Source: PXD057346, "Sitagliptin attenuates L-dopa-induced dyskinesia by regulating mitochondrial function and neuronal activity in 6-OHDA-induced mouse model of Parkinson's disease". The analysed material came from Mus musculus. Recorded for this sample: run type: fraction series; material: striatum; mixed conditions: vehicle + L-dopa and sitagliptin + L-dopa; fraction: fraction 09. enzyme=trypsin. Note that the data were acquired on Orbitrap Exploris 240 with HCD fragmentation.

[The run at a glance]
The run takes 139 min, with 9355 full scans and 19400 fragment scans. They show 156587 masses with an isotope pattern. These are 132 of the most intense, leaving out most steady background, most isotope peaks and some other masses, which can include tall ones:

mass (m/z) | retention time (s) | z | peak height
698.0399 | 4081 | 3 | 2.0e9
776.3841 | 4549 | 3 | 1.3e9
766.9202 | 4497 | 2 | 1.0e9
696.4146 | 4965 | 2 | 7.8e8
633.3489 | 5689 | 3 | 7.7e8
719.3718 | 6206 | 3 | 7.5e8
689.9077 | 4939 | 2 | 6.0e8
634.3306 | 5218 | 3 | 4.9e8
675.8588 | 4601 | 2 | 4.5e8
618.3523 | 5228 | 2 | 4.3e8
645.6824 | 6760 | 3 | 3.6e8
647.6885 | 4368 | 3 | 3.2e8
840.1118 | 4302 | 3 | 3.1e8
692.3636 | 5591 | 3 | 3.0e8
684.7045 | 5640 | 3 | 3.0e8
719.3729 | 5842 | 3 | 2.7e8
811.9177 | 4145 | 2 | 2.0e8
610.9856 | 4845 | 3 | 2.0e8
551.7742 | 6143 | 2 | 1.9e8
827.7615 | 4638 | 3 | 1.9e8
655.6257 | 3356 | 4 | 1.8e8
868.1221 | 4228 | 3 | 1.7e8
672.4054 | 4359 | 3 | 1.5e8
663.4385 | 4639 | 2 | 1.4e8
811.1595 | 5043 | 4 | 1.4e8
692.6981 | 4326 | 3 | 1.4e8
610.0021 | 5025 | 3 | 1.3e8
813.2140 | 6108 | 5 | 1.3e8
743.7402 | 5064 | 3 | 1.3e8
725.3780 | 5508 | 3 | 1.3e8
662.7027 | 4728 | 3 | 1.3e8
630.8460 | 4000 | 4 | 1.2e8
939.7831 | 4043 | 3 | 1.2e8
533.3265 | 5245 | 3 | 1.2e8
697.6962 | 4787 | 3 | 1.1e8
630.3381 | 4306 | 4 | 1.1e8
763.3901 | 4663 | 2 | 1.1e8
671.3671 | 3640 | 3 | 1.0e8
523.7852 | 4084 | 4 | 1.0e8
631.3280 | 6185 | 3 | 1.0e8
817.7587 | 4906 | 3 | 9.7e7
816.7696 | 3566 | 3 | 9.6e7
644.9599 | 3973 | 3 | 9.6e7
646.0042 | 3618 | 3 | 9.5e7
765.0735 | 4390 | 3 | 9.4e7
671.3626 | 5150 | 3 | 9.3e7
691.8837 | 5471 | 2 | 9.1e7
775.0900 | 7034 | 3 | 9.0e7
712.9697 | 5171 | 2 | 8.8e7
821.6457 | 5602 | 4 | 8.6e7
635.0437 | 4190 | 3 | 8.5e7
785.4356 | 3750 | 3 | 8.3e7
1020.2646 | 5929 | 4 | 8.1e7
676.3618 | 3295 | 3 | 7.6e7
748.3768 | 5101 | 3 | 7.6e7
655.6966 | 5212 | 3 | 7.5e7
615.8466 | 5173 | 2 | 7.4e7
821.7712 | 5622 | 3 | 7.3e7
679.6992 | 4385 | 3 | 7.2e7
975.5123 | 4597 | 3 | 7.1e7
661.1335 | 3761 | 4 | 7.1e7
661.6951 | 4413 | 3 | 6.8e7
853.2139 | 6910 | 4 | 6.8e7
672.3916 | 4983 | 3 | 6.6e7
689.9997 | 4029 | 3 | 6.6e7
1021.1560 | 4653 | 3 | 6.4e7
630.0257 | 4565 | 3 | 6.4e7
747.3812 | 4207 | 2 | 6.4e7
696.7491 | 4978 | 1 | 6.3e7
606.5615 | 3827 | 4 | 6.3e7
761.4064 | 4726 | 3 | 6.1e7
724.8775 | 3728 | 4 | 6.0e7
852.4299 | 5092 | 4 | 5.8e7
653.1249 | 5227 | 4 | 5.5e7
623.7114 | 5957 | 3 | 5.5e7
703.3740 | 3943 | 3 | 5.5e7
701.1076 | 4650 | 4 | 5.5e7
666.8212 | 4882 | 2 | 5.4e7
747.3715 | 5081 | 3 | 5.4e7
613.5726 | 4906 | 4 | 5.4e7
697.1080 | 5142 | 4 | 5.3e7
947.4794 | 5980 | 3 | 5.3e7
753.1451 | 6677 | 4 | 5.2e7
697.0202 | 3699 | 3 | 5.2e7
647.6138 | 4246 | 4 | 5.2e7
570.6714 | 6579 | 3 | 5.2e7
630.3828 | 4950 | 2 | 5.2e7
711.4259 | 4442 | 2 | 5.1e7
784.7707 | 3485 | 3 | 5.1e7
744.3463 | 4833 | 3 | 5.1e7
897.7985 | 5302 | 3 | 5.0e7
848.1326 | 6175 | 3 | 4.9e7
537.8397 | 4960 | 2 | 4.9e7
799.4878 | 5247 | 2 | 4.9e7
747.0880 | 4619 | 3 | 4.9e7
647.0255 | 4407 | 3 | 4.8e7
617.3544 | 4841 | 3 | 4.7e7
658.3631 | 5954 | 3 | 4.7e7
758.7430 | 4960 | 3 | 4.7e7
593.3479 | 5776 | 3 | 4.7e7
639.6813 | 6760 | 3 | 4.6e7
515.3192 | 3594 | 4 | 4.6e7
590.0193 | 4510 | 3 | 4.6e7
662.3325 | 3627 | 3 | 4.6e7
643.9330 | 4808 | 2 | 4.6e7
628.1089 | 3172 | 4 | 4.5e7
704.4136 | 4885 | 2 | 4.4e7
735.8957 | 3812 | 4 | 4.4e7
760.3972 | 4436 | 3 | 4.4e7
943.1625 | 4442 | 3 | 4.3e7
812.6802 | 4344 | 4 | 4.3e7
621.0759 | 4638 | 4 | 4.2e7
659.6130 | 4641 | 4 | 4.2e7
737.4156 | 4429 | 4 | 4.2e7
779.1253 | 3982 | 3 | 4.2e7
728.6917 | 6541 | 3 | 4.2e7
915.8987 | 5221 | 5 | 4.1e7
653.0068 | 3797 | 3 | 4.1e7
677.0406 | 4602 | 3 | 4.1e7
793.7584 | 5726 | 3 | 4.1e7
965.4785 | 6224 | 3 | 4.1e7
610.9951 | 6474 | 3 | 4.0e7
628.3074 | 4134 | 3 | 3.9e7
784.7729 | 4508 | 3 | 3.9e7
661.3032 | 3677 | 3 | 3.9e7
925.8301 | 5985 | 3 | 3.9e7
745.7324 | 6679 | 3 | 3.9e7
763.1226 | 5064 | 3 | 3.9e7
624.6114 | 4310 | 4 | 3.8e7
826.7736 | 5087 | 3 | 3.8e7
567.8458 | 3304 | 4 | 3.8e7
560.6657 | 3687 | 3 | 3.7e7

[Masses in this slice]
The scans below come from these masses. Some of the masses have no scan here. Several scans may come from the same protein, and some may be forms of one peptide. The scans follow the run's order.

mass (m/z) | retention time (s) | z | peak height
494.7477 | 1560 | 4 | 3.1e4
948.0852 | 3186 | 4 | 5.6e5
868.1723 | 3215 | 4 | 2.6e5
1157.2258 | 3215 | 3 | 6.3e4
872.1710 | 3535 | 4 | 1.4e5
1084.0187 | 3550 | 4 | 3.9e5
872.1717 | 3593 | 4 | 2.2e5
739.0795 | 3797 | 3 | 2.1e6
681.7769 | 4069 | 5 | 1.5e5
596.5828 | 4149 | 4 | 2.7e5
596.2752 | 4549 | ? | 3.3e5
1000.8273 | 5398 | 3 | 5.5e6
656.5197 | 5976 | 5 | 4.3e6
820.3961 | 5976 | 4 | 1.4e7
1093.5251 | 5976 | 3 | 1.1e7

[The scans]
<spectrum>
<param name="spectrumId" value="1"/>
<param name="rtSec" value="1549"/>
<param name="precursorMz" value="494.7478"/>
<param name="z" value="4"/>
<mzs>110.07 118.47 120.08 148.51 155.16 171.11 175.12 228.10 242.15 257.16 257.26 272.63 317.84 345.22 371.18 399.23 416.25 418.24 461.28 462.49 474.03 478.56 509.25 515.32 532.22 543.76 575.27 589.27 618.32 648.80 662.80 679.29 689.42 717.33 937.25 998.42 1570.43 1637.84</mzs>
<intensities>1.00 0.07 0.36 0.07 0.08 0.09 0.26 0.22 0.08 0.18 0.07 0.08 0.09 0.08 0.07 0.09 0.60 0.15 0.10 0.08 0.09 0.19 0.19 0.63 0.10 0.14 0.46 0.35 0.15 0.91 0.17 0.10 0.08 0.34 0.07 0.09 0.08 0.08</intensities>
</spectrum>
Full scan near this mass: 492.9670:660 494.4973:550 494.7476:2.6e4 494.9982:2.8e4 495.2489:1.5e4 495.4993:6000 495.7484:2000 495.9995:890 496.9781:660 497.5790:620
Putative peptide: [TMT6plex]-STAEERNC[Carbamidomethyl]FHVAAVR
Reliability: 0.99
Close rivals: -
Protein: N-terminal EF-hand calcium-binding protein 2 (Necab2, Q91ZP9)
Annotated peaks: 110.07 = immonium H, 120.08 = immonium F, 171.11 = int VA, 175.12 = y1+, 242.15 = int VAA, 257.16 = y2-NH3+, 345.22 = y3+, 399.23 = y4-NH3+, 416.25 = y4+, 418.24 = b2+, 461.28 = a3+, 509.25 = b7++, 515.32 = y5+, 589.27 = b8++, 618.32 = b4+, 662.80 = b9++

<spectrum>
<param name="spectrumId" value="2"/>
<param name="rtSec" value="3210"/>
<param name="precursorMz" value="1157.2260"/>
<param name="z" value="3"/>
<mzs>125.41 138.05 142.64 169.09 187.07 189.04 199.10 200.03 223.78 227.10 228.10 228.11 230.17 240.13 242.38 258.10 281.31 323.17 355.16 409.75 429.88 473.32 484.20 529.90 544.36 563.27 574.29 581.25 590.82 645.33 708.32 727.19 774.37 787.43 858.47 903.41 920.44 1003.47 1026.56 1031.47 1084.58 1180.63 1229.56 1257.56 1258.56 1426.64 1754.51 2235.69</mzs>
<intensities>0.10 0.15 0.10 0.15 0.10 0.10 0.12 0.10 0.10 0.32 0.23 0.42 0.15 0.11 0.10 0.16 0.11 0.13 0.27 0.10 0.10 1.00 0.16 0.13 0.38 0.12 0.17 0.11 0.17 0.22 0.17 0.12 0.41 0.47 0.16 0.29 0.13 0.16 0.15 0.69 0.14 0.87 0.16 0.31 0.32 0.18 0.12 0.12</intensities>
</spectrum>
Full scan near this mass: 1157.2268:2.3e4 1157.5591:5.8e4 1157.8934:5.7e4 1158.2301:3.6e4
Putative peptide: [TMT6plex]-SEGAAEEQPEPAPAPEQEAAAPGPAAGGEAPK[TMT6plex]
Reliability: 0.90
Close rivals: -
Protein: Brain acid soluble protein 1 (Basp1, Q91XV3)
Annotated peaks: 169.09 = int PA, 199.10 = int PE-CO, 227.10 = int PE, 230.17 = tag ion, 240.13 = int APA, 258.10 = int EQ, 323.17 = int APGP, 355.16 = int EQP, 473.32 = y2+, 484.20 = int EEQP, 544.36 = y3+, 563.27 = int PEPAPA, 574.29 = b4+, 590.82 = y11++, 645.33 = b5+, 774.37 = b6+, 787.43 = y6+, 858.47 = y7+, 903.41 = b7+, 1003.47 = a8+, 1026.56 = y9+, 1031.47 = b8+, 1180.63 = y11+, 1257.56 = b10+, 1258.56 = b10+ 13C

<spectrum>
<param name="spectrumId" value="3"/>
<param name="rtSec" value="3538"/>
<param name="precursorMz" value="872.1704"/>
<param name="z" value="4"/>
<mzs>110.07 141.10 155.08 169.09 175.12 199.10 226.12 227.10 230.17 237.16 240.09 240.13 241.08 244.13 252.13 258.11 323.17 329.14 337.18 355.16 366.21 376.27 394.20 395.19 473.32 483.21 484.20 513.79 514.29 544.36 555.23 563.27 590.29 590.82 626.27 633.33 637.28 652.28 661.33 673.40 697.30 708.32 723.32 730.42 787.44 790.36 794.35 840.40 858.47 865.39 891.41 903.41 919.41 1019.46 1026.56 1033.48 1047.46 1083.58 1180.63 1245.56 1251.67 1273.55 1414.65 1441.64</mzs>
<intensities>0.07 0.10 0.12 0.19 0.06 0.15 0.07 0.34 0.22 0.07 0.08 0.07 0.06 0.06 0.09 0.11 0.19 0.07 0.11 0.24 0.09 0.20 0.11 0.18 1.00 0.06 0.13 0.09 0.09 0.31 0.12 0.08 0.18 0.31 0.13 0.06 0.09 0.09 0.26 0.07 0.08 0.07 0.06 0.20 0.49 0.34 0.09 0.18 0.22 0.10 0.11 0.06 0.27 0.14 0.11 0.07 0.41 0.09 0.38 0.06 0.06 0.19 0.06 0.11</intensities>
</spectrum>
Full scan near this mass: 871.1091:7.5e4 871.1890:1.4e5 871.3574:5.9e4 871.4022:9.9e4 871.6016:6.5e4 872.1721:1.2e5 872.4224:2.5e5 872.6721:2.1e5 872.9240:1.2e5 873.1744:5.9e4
Putative peptide: none found

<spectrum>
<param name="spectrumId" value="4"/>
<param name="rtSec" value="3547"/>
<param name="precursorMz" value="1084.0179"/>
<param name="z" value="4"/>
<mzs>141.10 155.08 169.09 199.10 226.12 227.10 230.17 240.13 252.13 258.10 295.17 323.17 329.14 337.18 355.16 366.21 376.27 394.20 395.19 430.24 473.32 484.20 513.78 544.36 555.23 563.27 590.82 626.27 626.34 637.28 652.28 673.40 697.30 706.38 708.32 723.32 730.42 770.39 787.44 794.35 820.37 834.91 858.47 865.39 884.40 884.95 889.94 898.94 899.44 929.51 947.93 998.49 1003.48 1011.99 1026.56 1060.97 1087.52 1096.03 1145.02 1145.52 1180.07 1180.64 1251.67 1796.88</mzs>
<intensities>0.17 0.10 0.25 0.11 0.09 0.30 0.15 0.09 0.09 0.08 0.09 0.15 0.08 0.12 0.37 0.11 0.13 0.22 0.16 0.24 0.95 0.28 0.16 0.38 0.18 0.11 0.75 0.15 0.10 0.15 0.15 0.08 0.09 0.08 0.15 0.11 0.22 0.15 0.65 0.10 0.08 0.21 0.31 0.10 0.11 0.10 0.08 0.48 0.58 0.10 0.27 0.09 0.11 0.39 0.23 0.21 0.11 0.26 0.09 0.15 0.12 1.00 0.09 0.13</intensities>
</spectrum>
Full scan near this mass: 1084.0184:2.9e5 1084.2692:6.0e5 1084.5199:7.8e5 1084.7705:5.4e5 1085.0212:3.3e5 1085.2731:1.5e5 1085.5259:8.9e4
Against scan 2, this peptide measures about 863.39 Da heavier. Shared peaks include scan 2's y2+, y3+, y6+, y7+, y9+, y11+ and y11++.
Putative peptide: [TMT6plex]-AEPEK[TMT6plex]S[Phospho]EGAAEEQPEPAPAPEQEAAAPGPAAGGEAPK[TMT6plex]
Reliability: 0.80
Close rivals: -
Protein: Brain acid soluble protein 1 (Basp1, Q91XV3), if the peptide is right
Annotated peaks: 141.10 = int PA-CO, 155.08 = int PG, 169.09 = int PA, 199.10 = int EP-CO, 226.12 = int QP, 227.10 = int EP, 230.17 = tag ion, 240.13 = int APA, 252.13 = int PGP, 258.10 = int EQ, 323.17 = int APGP, 329.14 = int QEA, 337.18 = int PAPA, 355.16 = int EQP, 376.27 = y1+, 394.20 = int PGPAA, 395.19 = int PEPA, 430.24 = b2+, 473.32 = y2+, 484.20 = int EEQP, 513.78 = y9++, 544.36 = y3+, 555.23 = int PEQEA, 563.27 = int PEPAPA, 590.82 = y11++, 626.27 = int PEQEAA, 626.34 = y12++, 652.28 = int PAPEQE, 673.40 = y4+, 730.42 = y5+, 770.39 = b11-H3PO4++, 787.44 = y6+, 834.91 = b12-H3PO4++, 858.47 = y7+, 898.94 = b13-H3PO4++, 899.44 = b13-H3PO4++ 13C, 929.51 = y8+, 947.93 = b13++, 1011.99 = b15-H3PO4++, 1026.56 = y9+, 1060.97 = b15++, 1096.03 = b17-H3PO4++, 1145.02 = b17++, 1145.52 = b17++ 13C, 1180.07 = b19-H3PO4++, 1180.64 = y11+, 1251.67 = y12+, 1796.88 = b13-H3PO4+

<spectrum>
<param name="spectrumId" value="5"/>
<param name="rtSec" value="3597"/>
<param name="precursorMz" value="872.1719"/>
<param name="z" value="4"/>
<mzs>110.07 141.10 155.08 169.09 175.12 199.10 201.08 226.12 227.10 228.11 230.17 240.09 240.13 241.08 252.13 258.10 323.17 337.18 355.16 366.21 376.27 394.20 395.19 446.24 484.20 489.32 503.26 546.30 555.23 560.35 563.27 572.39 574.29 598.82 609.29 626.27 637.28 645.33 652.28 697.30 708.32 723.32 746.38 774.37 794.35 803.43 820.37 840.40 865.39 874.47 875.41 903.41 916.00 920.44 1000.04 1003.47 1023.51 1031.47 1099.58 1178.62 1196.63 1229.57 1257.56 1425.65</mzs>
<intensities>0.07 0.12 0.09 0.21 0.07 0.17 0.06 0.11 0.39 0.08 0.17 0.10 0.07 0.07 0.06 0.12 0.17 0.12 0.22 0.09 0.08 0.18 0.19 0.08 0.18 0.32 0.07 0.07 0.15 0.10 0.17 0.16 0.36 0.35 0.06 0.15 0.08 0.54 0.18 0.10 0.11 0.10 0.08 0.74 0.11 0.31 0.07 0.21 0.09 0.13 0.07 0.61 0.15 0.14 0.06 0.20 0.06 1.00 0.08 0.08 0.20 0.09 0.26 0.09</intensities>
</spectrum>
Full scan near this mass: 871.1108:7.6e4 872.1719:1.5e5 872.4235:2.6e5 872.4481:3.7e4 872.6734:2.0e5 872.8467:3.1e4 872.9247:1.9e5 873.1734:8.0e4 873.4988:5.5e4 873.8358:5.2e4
Against scan 2, this peptide measures about 16.00 Da heavier. Recurring here: scan 2's b4+, b5+, b6+, b7+, b8+ and b10+. Moved by the same mass: scan 2's y2+ to 489.32, y3+ to 560.35, y6+ to 803.43, y7+ to 874.47, y11+ to 1196.63.
Putative peptide: [TMT6plex]-SEGAAEEQPEPAPAPEQEAAAPGPAAGGEAP[Oxidation]K[TMT6plex]
Reliability: 0.90
Close rivals: -
Protein: Brain acid soluble protein 1 (Basp1, Q91XV3)
Annotated peaks: 141.10 = int PA-CO, 155.08 = int PG, 169.09 = int PA, 199.10 = int PE-CO, 201.08 = int AE, 226.12 = int QP, 227.10 = int PE, 230.17 = tag ion, 240.09 = int EQ-H2O, 240.13 = int APA, 252.13 = int PGP, 258.10 = int EQ, 323.17 = int APGP, 337.18 = int PAPA, 355.16 = int EQP, 376.27 = y1+, 394.20 = int PGPAA, 395.19 = int PEPA, 446.24 = b2+, 484.20 = int EEQP, 489.32 = y2+, 503.26 = b3+, 546.30 = a4+, 555.23 = int PEQEA, 560.35 = y3+, 563.27 = int PEPAPA, 574.29 = b4+, 598.82 = y11++, 626.27 = int PEQEAA, 645.33 = b5+, 652.28 = int PAPEQE, 746.38 = a6+, 774.37 = b6+, 803.43 = y6+, 874.47 = y7+, 875.41 = a7+, 903.41 = b7+, 1003.47 = a8+, 1031.47 = b8+, 1099.58 = y10+, 1178.62 = y11-H2O+, 1196.63 = y11+, 1229.57 = a10+, 1257.56 = b10+, 1425.65 = b12+

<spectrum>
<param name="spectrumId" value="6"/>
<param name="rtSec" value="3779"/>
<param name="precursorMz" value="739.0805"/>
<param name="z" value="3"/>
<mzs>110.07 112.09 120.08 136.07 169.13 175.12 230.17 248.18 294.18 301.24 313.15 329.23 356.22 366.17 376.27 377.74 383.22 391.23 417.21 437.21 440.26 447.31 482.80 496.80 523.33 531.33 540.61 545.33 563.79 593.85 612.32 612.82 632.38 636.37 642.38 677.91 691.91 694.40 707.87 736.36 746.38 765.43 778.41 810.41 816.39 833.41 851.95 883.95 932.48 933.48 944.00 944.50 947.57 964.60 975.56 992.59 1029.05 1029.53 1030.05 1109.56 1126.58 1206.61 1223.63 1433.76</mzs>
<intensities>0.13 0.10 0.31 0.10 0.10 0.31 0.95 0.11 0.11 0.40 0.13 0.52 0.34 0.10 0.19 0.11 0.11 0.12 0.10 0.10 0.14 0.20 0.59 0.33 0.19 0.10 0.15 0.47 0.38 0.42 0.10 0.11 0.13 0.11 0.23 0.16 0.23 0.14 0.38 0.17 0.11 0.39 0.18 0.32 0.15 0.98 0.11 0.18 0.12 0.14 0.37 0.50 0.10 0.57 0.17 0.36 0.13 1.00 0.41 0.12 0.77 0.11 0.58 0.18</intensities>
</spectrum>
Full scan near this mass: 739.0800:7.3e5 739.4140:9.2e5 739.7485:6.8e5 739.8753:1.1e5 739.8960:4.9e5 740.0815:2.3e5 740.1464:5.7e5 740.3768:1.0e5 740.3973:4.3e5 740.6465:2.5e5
Putative peptide: [TMT6plex]-VPERAPLPPPVPSQFQAR
Reliability: 0.99
Close rivals: -
Protein: Neurosecretory protein VGF (Vgf, Q0VGU4)
Annotated peaks: 112.09 = immonium R-NH3, 120.08 = immonium F, 175.12 = y1+, 230.17 = tag ion, 294.18 = int PPV, 301.24 = a1+, 313.15 = int PSQ, 329.23 = b1+, 356.22 = b4++, 383.22 = b5-NH3++, 391.23 = int PPPV, 417.21 = y7++, 440.26 = b6++, 496.80 = b7++, 545.33 = b8++, 563.79 = y10++, 593.85 = b9++, 612.32 = y11++, 612.82 = y11++ 13C, 642.38 = b10++, 691.91 = b11++, 694.40 = b4-NH3+, 736.36 = y6+, 765.43 = b5-NH3+, 816.39 = y7-NH3+, 833.41 = y7+, 932.48 = y8+, 933.48 = y8+ 13C, 944.00 = y17++, 944.50 = y17++ 13C, 964.60 = a7+, 975.56 = b7-NH3+, 992.59 = b7+, 1029.53 = y9+, 1109.56 = y10-NH3+, 1126.58 = y10+, 1206.61 = y11-NH3+, 1223.63 = y11+, 1433.76 = y13+

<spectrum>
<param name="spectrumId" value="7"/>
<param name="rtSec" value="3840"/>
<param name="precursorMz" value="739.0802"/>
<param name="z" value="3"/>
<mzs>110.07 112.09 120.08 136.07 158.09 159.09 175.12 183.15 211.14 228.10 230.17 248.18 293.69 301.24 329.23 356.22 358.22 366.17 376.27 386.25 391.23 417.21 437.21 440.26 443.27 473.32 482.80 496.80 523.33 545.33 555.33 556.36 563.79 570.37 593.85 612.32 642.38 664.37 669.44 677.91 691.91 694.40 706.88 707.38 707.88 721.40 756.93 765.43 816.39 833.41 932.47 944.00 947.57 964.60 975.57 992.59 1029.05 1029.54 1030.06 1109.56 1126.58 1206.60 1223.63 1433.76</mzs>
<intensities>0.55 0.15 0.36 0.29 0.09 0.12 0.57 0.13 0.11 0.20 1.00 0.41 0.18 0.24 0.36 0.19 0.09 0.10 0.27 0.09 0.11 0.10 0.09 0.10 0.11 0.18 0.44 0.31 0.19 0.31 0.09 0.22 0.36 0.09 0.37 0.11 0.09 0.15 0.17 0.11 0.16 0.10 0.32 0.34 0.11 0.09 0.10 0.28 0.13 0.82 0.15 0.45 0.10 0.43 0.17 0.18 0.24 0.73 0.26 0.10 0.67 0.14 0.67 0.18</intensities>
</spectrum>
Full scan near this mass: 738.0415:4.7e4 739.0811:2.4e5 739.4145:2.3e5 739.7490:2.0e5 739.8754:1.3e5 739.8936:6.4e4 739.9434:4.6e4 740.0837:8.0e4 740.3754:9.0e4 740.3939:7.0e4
Same precursor as scan 6. Shared peaks include scan 6's y8+, y9+, y10+, y10++, y11+, y11++, y13+ and y17++.
Putative peptide: [TMT6plex]-VPERAPLPPPVPSQFQAR
Reliability: 0.99
Close rivals: -
Protein: Neurosecretory protein VGF (Vgf, Q0VGU4)
Annotated peaks: 112.09 = immonium R-NH3, 120.08 = immonium F, 158.09 = y1-NH3+, 175.12 = y1+, 183.15 = int PL-CO, 211.14 = int PL, 230.17 = tag ion, 301.24 = a1+, 329.23 = b1+, 356.22 = b4++, 391.23 = int PPPV, 417.21 = y7++, 440.26 = b6++, 496.80 = b7++, 545.33 = b8++, 555.33 = b3+, 563.79 = y10++, 593.85 = b9++, 612.32 = y11++, 642.38 = b10++, 664.37 = int PERAPL, 691.91 = b11++, 694.40 = b4-NH3+, 765.43 = b5-NH3+, 816.39 = y7-NH3+, 833.41 = y7+, 932.47 = y8+, 944.00 = y17++, 964.60 = a7+, 975.57 = b7-NH3+, 992.59 = b7+, 1029.54 = y9+, 1109.56 = y10-NH3+, 1126.58 = y10+, 1206.60 = y11-NH3+, 1223.63 = y11+, 1433.76 = y13+

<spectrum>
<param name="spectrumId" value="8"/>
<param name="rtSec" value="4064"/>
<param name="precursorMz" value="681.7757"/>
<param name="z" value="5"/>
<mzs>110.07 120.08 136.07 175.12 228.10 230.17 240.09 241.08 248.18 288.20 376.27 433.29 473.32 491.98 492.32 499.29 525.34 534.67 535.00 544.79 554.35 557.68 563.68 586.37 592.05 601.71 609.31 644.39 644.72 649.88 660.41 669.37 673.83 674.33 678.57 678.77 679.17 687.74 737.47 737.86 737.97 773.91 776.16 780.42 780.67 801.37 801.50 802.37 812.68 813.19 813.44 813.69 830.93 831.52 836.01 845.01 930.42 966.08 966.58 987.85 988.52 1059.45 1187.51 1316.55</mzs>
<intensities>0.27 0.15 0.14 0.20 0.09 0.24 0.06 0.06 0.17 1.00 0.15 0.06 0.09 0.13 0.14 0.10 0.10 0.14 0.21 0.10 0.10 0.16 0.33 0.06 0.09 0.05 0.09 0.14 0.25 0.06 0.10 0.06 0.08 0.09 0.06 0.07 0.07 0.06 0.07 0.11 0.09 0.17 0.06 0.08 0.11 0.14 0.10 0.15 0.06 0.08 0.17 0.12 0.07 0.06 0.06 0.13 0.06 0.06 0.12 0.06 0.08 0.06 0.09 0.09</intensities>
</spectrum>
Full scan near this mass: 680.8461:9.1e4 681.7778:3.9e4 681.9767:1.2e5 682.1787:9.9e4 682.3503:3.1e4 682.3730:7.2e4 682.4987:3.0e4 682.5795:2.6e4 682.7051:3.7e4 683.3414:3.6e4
Putative peptide: not identified

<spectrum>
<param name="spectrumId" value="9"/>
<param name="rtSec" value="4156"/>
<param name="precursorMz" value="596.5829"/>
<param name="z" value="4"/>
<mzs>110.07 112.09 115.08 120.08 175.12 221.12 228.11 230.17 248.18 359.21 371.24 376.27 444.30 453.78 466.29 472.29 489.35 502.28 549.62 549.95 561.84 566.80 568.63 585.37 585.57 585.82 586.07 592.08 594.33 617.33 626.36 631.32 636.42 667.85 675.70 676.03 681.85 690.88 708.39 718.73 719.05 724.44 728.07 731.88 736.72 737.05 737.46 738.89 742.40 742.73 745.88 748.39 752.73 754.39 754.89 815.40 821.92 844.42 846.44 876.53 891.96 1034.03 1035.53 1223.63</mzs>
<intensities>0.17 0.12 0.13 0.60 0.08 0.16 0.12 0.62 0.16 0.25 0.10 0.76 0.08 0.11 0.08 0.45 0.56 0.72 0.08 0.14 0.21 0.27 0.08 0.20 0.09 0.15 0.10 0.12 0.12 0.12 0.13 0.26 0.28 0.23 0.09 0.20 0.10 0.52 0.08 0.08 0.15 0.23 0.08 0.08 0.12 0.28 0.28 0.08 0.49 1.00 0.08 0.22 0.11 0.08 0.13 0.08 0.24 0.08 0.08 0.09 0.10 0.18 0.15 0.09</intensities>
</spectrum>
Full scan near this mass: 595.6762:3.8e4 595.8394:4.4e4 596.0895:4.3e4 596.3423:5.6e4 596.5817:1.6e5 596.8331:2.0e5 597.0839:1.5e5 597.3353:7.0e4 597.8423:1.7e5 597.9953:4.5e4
Putative peptide: [TMT6plex]-ELIRFDEETQRTFLK[TMT6plex]
Reliability: 0.99
Close rivals: -
Protein: LIM domain kinase 1 (Limk1, P53668)
Annotated peaks: 112.09 = immonium R-NH3, 120.08 = immonium F, 230.17 = tag ion, 359.21 = b1+, 371.24 = b4++, 376.27 = y1+, 444.30 = a2+, 472.29 = b2+, 489.35 = y2+, 502.28 = b6++, 549.62 = b11+++, 549.95 = b11+++ 13C, 561.84 = y7++, 566.80 = b7++, 585.37 = b3+, 592.08 = prec-H2O++++, 626.36 = y8++, 631.32 = b8++, 636.42 = y3+, 675.70 = y14+++, 681.85 = b9++, 690.88 = y9++, 724.44 = b4-NH3+, 737.46 = y4+, 745.88 = b10++, 748.39 = y10++, 821.92 = y11++, 876.53 = y5-NH3+

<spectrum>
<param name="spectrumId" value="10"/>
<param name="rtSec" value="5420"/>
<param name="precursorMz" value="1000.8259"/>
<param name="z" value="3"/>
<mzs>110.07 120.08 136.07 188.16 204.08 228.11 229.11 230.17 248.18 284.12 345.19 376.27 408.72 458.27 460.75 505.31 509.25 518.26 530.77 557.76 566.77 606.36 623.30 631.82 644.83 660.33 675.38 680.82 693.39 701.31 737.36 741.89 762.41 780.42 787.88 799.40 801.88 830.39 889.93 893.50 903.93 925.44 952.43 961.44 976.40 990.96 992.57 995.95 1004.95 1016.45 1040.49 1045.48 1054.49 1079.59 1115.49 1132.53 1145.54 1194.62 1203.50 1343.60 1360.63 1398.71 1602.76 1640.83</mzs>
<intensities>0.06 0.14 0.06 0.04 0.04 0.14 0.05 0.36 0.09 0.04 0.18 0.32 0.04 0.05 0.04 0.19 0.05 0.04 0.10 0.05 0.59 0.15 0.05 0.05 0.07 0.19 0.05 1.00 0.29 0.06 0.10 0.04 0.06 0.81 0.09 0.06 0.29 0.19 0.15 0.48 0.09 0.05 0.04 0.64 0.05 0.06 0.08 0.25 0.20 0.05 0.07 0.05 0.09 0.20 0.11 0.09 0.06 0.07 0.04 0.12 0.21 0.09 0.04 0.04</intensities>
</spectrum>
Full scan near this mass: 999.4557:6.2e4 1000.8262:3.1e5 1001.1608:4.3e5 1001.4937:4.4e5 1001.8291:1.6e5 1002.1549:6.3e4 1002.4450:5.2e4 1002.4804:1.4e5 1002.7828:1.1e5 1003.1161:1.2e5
Putative peptide: [TMT6plex]-DLSDRSNDIDLEGFDSVISSTEK[TMT6plex]
Reliability: 0.99
Close rivals: -
Protein: SH3 domain-containing kinase-binding protein 1 (Sh3kbp1, Q8R550)
Annotated peaks: 120.08 = immonium F, 229.11 = int DI, 230.17 = tag ion, 345.19 = b1+, 376.27 = y1+, 408.72 = b5++, 458.27 = b2+, 505.31 = y2+, 509.25 = b7++, 557.76 = b8-H2O++, 566.77 = b8++, 606.36 = y3+, 623.30 = b9++, 660.33 = b4+, 675.38 = y4-H2O+, 680.82 = b10++, 693.39 = y4+, 737.36 = b11++, 762.41 = y5-H2O+, 780.42 = y5+, 799.40 = b5-NH3+, 801.88 = b12++, 830.39 = b13++, 893.50 = y6+, 903.93 = b14++, 952.43 = b15-H2O++, 961.44 = b15++, 992.57 = y7+, 995.95 = b16-H2O++, 1004.95 = b16++, 1045.48 = b17-H2O++, 1054.49 = b17++, 1079.59 = y8+, 1115.49 = b8-NH3+, 1132.53 = b8+, 1145.54 = b19-H2O++, 1194.62 = y9+, 1343.60 = b10-NH3+, 1360.63 = b10+, 1398.71 = y11+, 1602.76 = b12+, 1640.83 = y13+

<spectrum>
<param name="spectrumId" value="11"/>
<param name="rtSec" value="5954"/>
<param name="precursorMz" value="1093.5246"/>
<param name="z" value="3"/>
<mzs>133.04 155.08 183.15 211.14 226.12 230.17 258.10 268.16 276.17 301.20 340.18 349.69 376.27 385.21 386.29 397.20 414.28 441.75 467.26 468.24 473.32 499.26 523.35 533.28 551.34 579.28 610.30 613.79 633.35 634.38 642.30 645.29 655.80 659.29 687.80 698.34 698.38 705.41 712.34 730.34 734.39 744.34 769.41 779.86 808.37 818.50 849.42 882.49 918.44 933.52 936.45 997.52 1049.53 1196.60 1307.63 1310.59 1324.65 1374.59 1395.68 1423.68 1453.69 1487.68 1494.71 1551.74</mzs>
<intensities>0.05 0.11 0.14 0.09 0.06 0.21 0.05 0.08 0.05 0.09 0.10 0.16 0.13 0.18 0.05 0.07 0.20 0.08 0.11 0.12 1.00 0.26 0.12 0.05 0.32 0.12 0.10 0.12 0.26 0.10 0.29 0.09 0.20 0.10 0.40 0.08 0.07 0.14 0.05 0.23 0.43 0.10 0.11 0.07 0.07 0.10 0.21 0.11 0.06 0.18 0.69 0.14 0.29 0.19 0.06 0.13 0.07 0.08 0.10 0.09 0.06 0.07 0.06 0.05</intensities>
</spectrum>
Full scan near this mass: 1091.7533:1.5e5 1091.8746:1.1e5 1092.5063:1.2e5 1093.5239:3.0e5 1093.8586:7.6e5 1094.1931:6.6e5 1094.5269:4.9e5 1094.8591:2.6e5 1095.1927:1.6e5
Putative peptide: [TMT6plex]-AIHM[Oxidation]ALDC[Carbamidomethyl]C[Carbamidomethyl]GIAGPLEQFISDTC[Carbamidomethyl]PK[TMT6plex]
Reliability: 0.99
Close rivals: -
Protein: CD9 antigen (Cd9, P40240)
Annotated peaks: 133.04 = immonium C(cam), 155.08 = int GP, 183.15 = int PL-CO, 211.14 = int PL, 226.12 = int AGP, 230.17 = tag ion, 258.10 = int EQ, 268.16 = int GPL, 276.17 = b3++, 301.20 = b1+, 340.18 = int PLE, 349.69 = b4++, 376.27 = y1+, 385.21 = b5++, 386.29 = a2+, 397.20 = int GPLE, 414.28 = b2+, 441.75 = b6++, 468.24 = int PLEQ, 473.32 = y2+, 499.26 = b7++, 523.35 = a3+, 551.34 = b3+, 579.28 = b8++, 633.35 = y3+, 659.29 = b9++, 687.80 = b10++, 698.38 = b4+, 705.41 = b5-CH4SO+, 734.39 = y4+, 744.34 = b11++, 769.41 = b5+, 779.86 = b12++, 808.37 = b13++, 818.50 = b6-CH4SO+, 849.42 = y5+, 882.49 = b6+, 918.44 = y6-H2O+, 933.52 = b7-CH4SO+, 936.45 = y6+, 997.52 = b7+, 1049.53 = y7+, 1196.60 = y8+, 1307.63 = y9-NH3+, 1310.59 = b10-CH4SO+, 1324.65 = y9+, 1374.59 = b10+, 1423.68 = b11-CH4SO+, 1453.69 = y10+, 1487.68 = b11+, 1494.71 = b12-CH4SO+, 1551.74 = b13-CH4SO+

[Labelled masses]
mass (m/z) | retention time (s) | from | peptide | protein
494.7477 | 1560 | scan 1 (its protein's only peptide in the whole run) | [TMT6plex]-STAEERNC[Carbamidomethyl]FHVAAVR | Necab2 (rests on one peptide)
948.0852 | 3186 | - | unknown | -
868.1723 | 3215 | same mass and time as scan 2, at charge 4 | [TMT6plex]-SEGAAEEQPEPAPAPEQEAAAPGPAAGGEAPK[TMT6plex] | Basp1
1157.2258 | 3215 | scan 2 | [TMT6plex]-SEGAAEEQPEPAPAPEQEAAAPGPAAGGEAPK[TMT6plex] | Basp1
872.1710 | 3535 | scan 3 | unknown | -
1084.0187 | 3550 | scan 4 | [TMT6plex]-AEPEK[TMT6plex]S[Phospho]EGAAEEQPEPAPAPEQEAAAPGPAAGGEAPK[TMT6plex] (uncertain) | Basp1, if the peptide is right
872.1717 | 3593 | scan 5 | [TMT6plex]-SEGAAEEQPEPAPAPEQEAAAPGPAAGGEAP[Oxidation]K[TMT6plex] | Basp1
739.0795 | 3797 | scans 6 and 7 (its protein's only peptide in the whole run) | [TMT6plex]-VPERAPLPPPVPSQFQAR | Vgf (rests on one peptide)
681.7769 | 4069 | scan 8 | unknown | -
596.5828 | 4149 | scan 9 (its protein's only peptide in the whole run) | [TMT6plex]-ELIRFDEETQRTFLK[TMT6plex] | Limk1 (rests on one peptide)
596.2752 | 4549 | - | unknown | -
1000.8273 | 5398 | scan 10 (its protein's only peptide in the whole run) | [TMT6plex]-DLSDRSNDIDLEGFDSVISSTEK[TMT6plex] | Sh3kbp1 (rests on one peptide)
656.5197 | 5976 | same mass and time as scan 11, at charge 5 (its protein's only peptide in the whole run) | [TMT6plex]-AIHM[Oxidation]ALDC[Carbamidomethyl]C[Carbamidomethyl]GIAGPLEQFISDTC[Carbamidomethyl]PK[TMT6plex] | Cd9 (rests on one peptide)
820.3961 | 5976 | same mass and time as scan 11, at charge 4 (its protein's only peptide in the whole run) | [TMT6plex]-AIHM[Oxidation]ALDC[Carbamidomethyl]C[Carbamidomethyl]GIAGPLEQFISDTC[Carbamidomethyl]PK[TMT6plex] | Cd9 (rests on one peptide)
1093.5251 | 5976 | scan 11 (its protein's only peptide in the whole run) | [TMT6plex]-AIHM[Oxidation]ALDC[Carbamidomethyl]C[Carbamidomethyl]GIAGPLEQFISDTC[Carbamidomethyl]PK[TMT6plex] | Cd9 (rests on one peptide)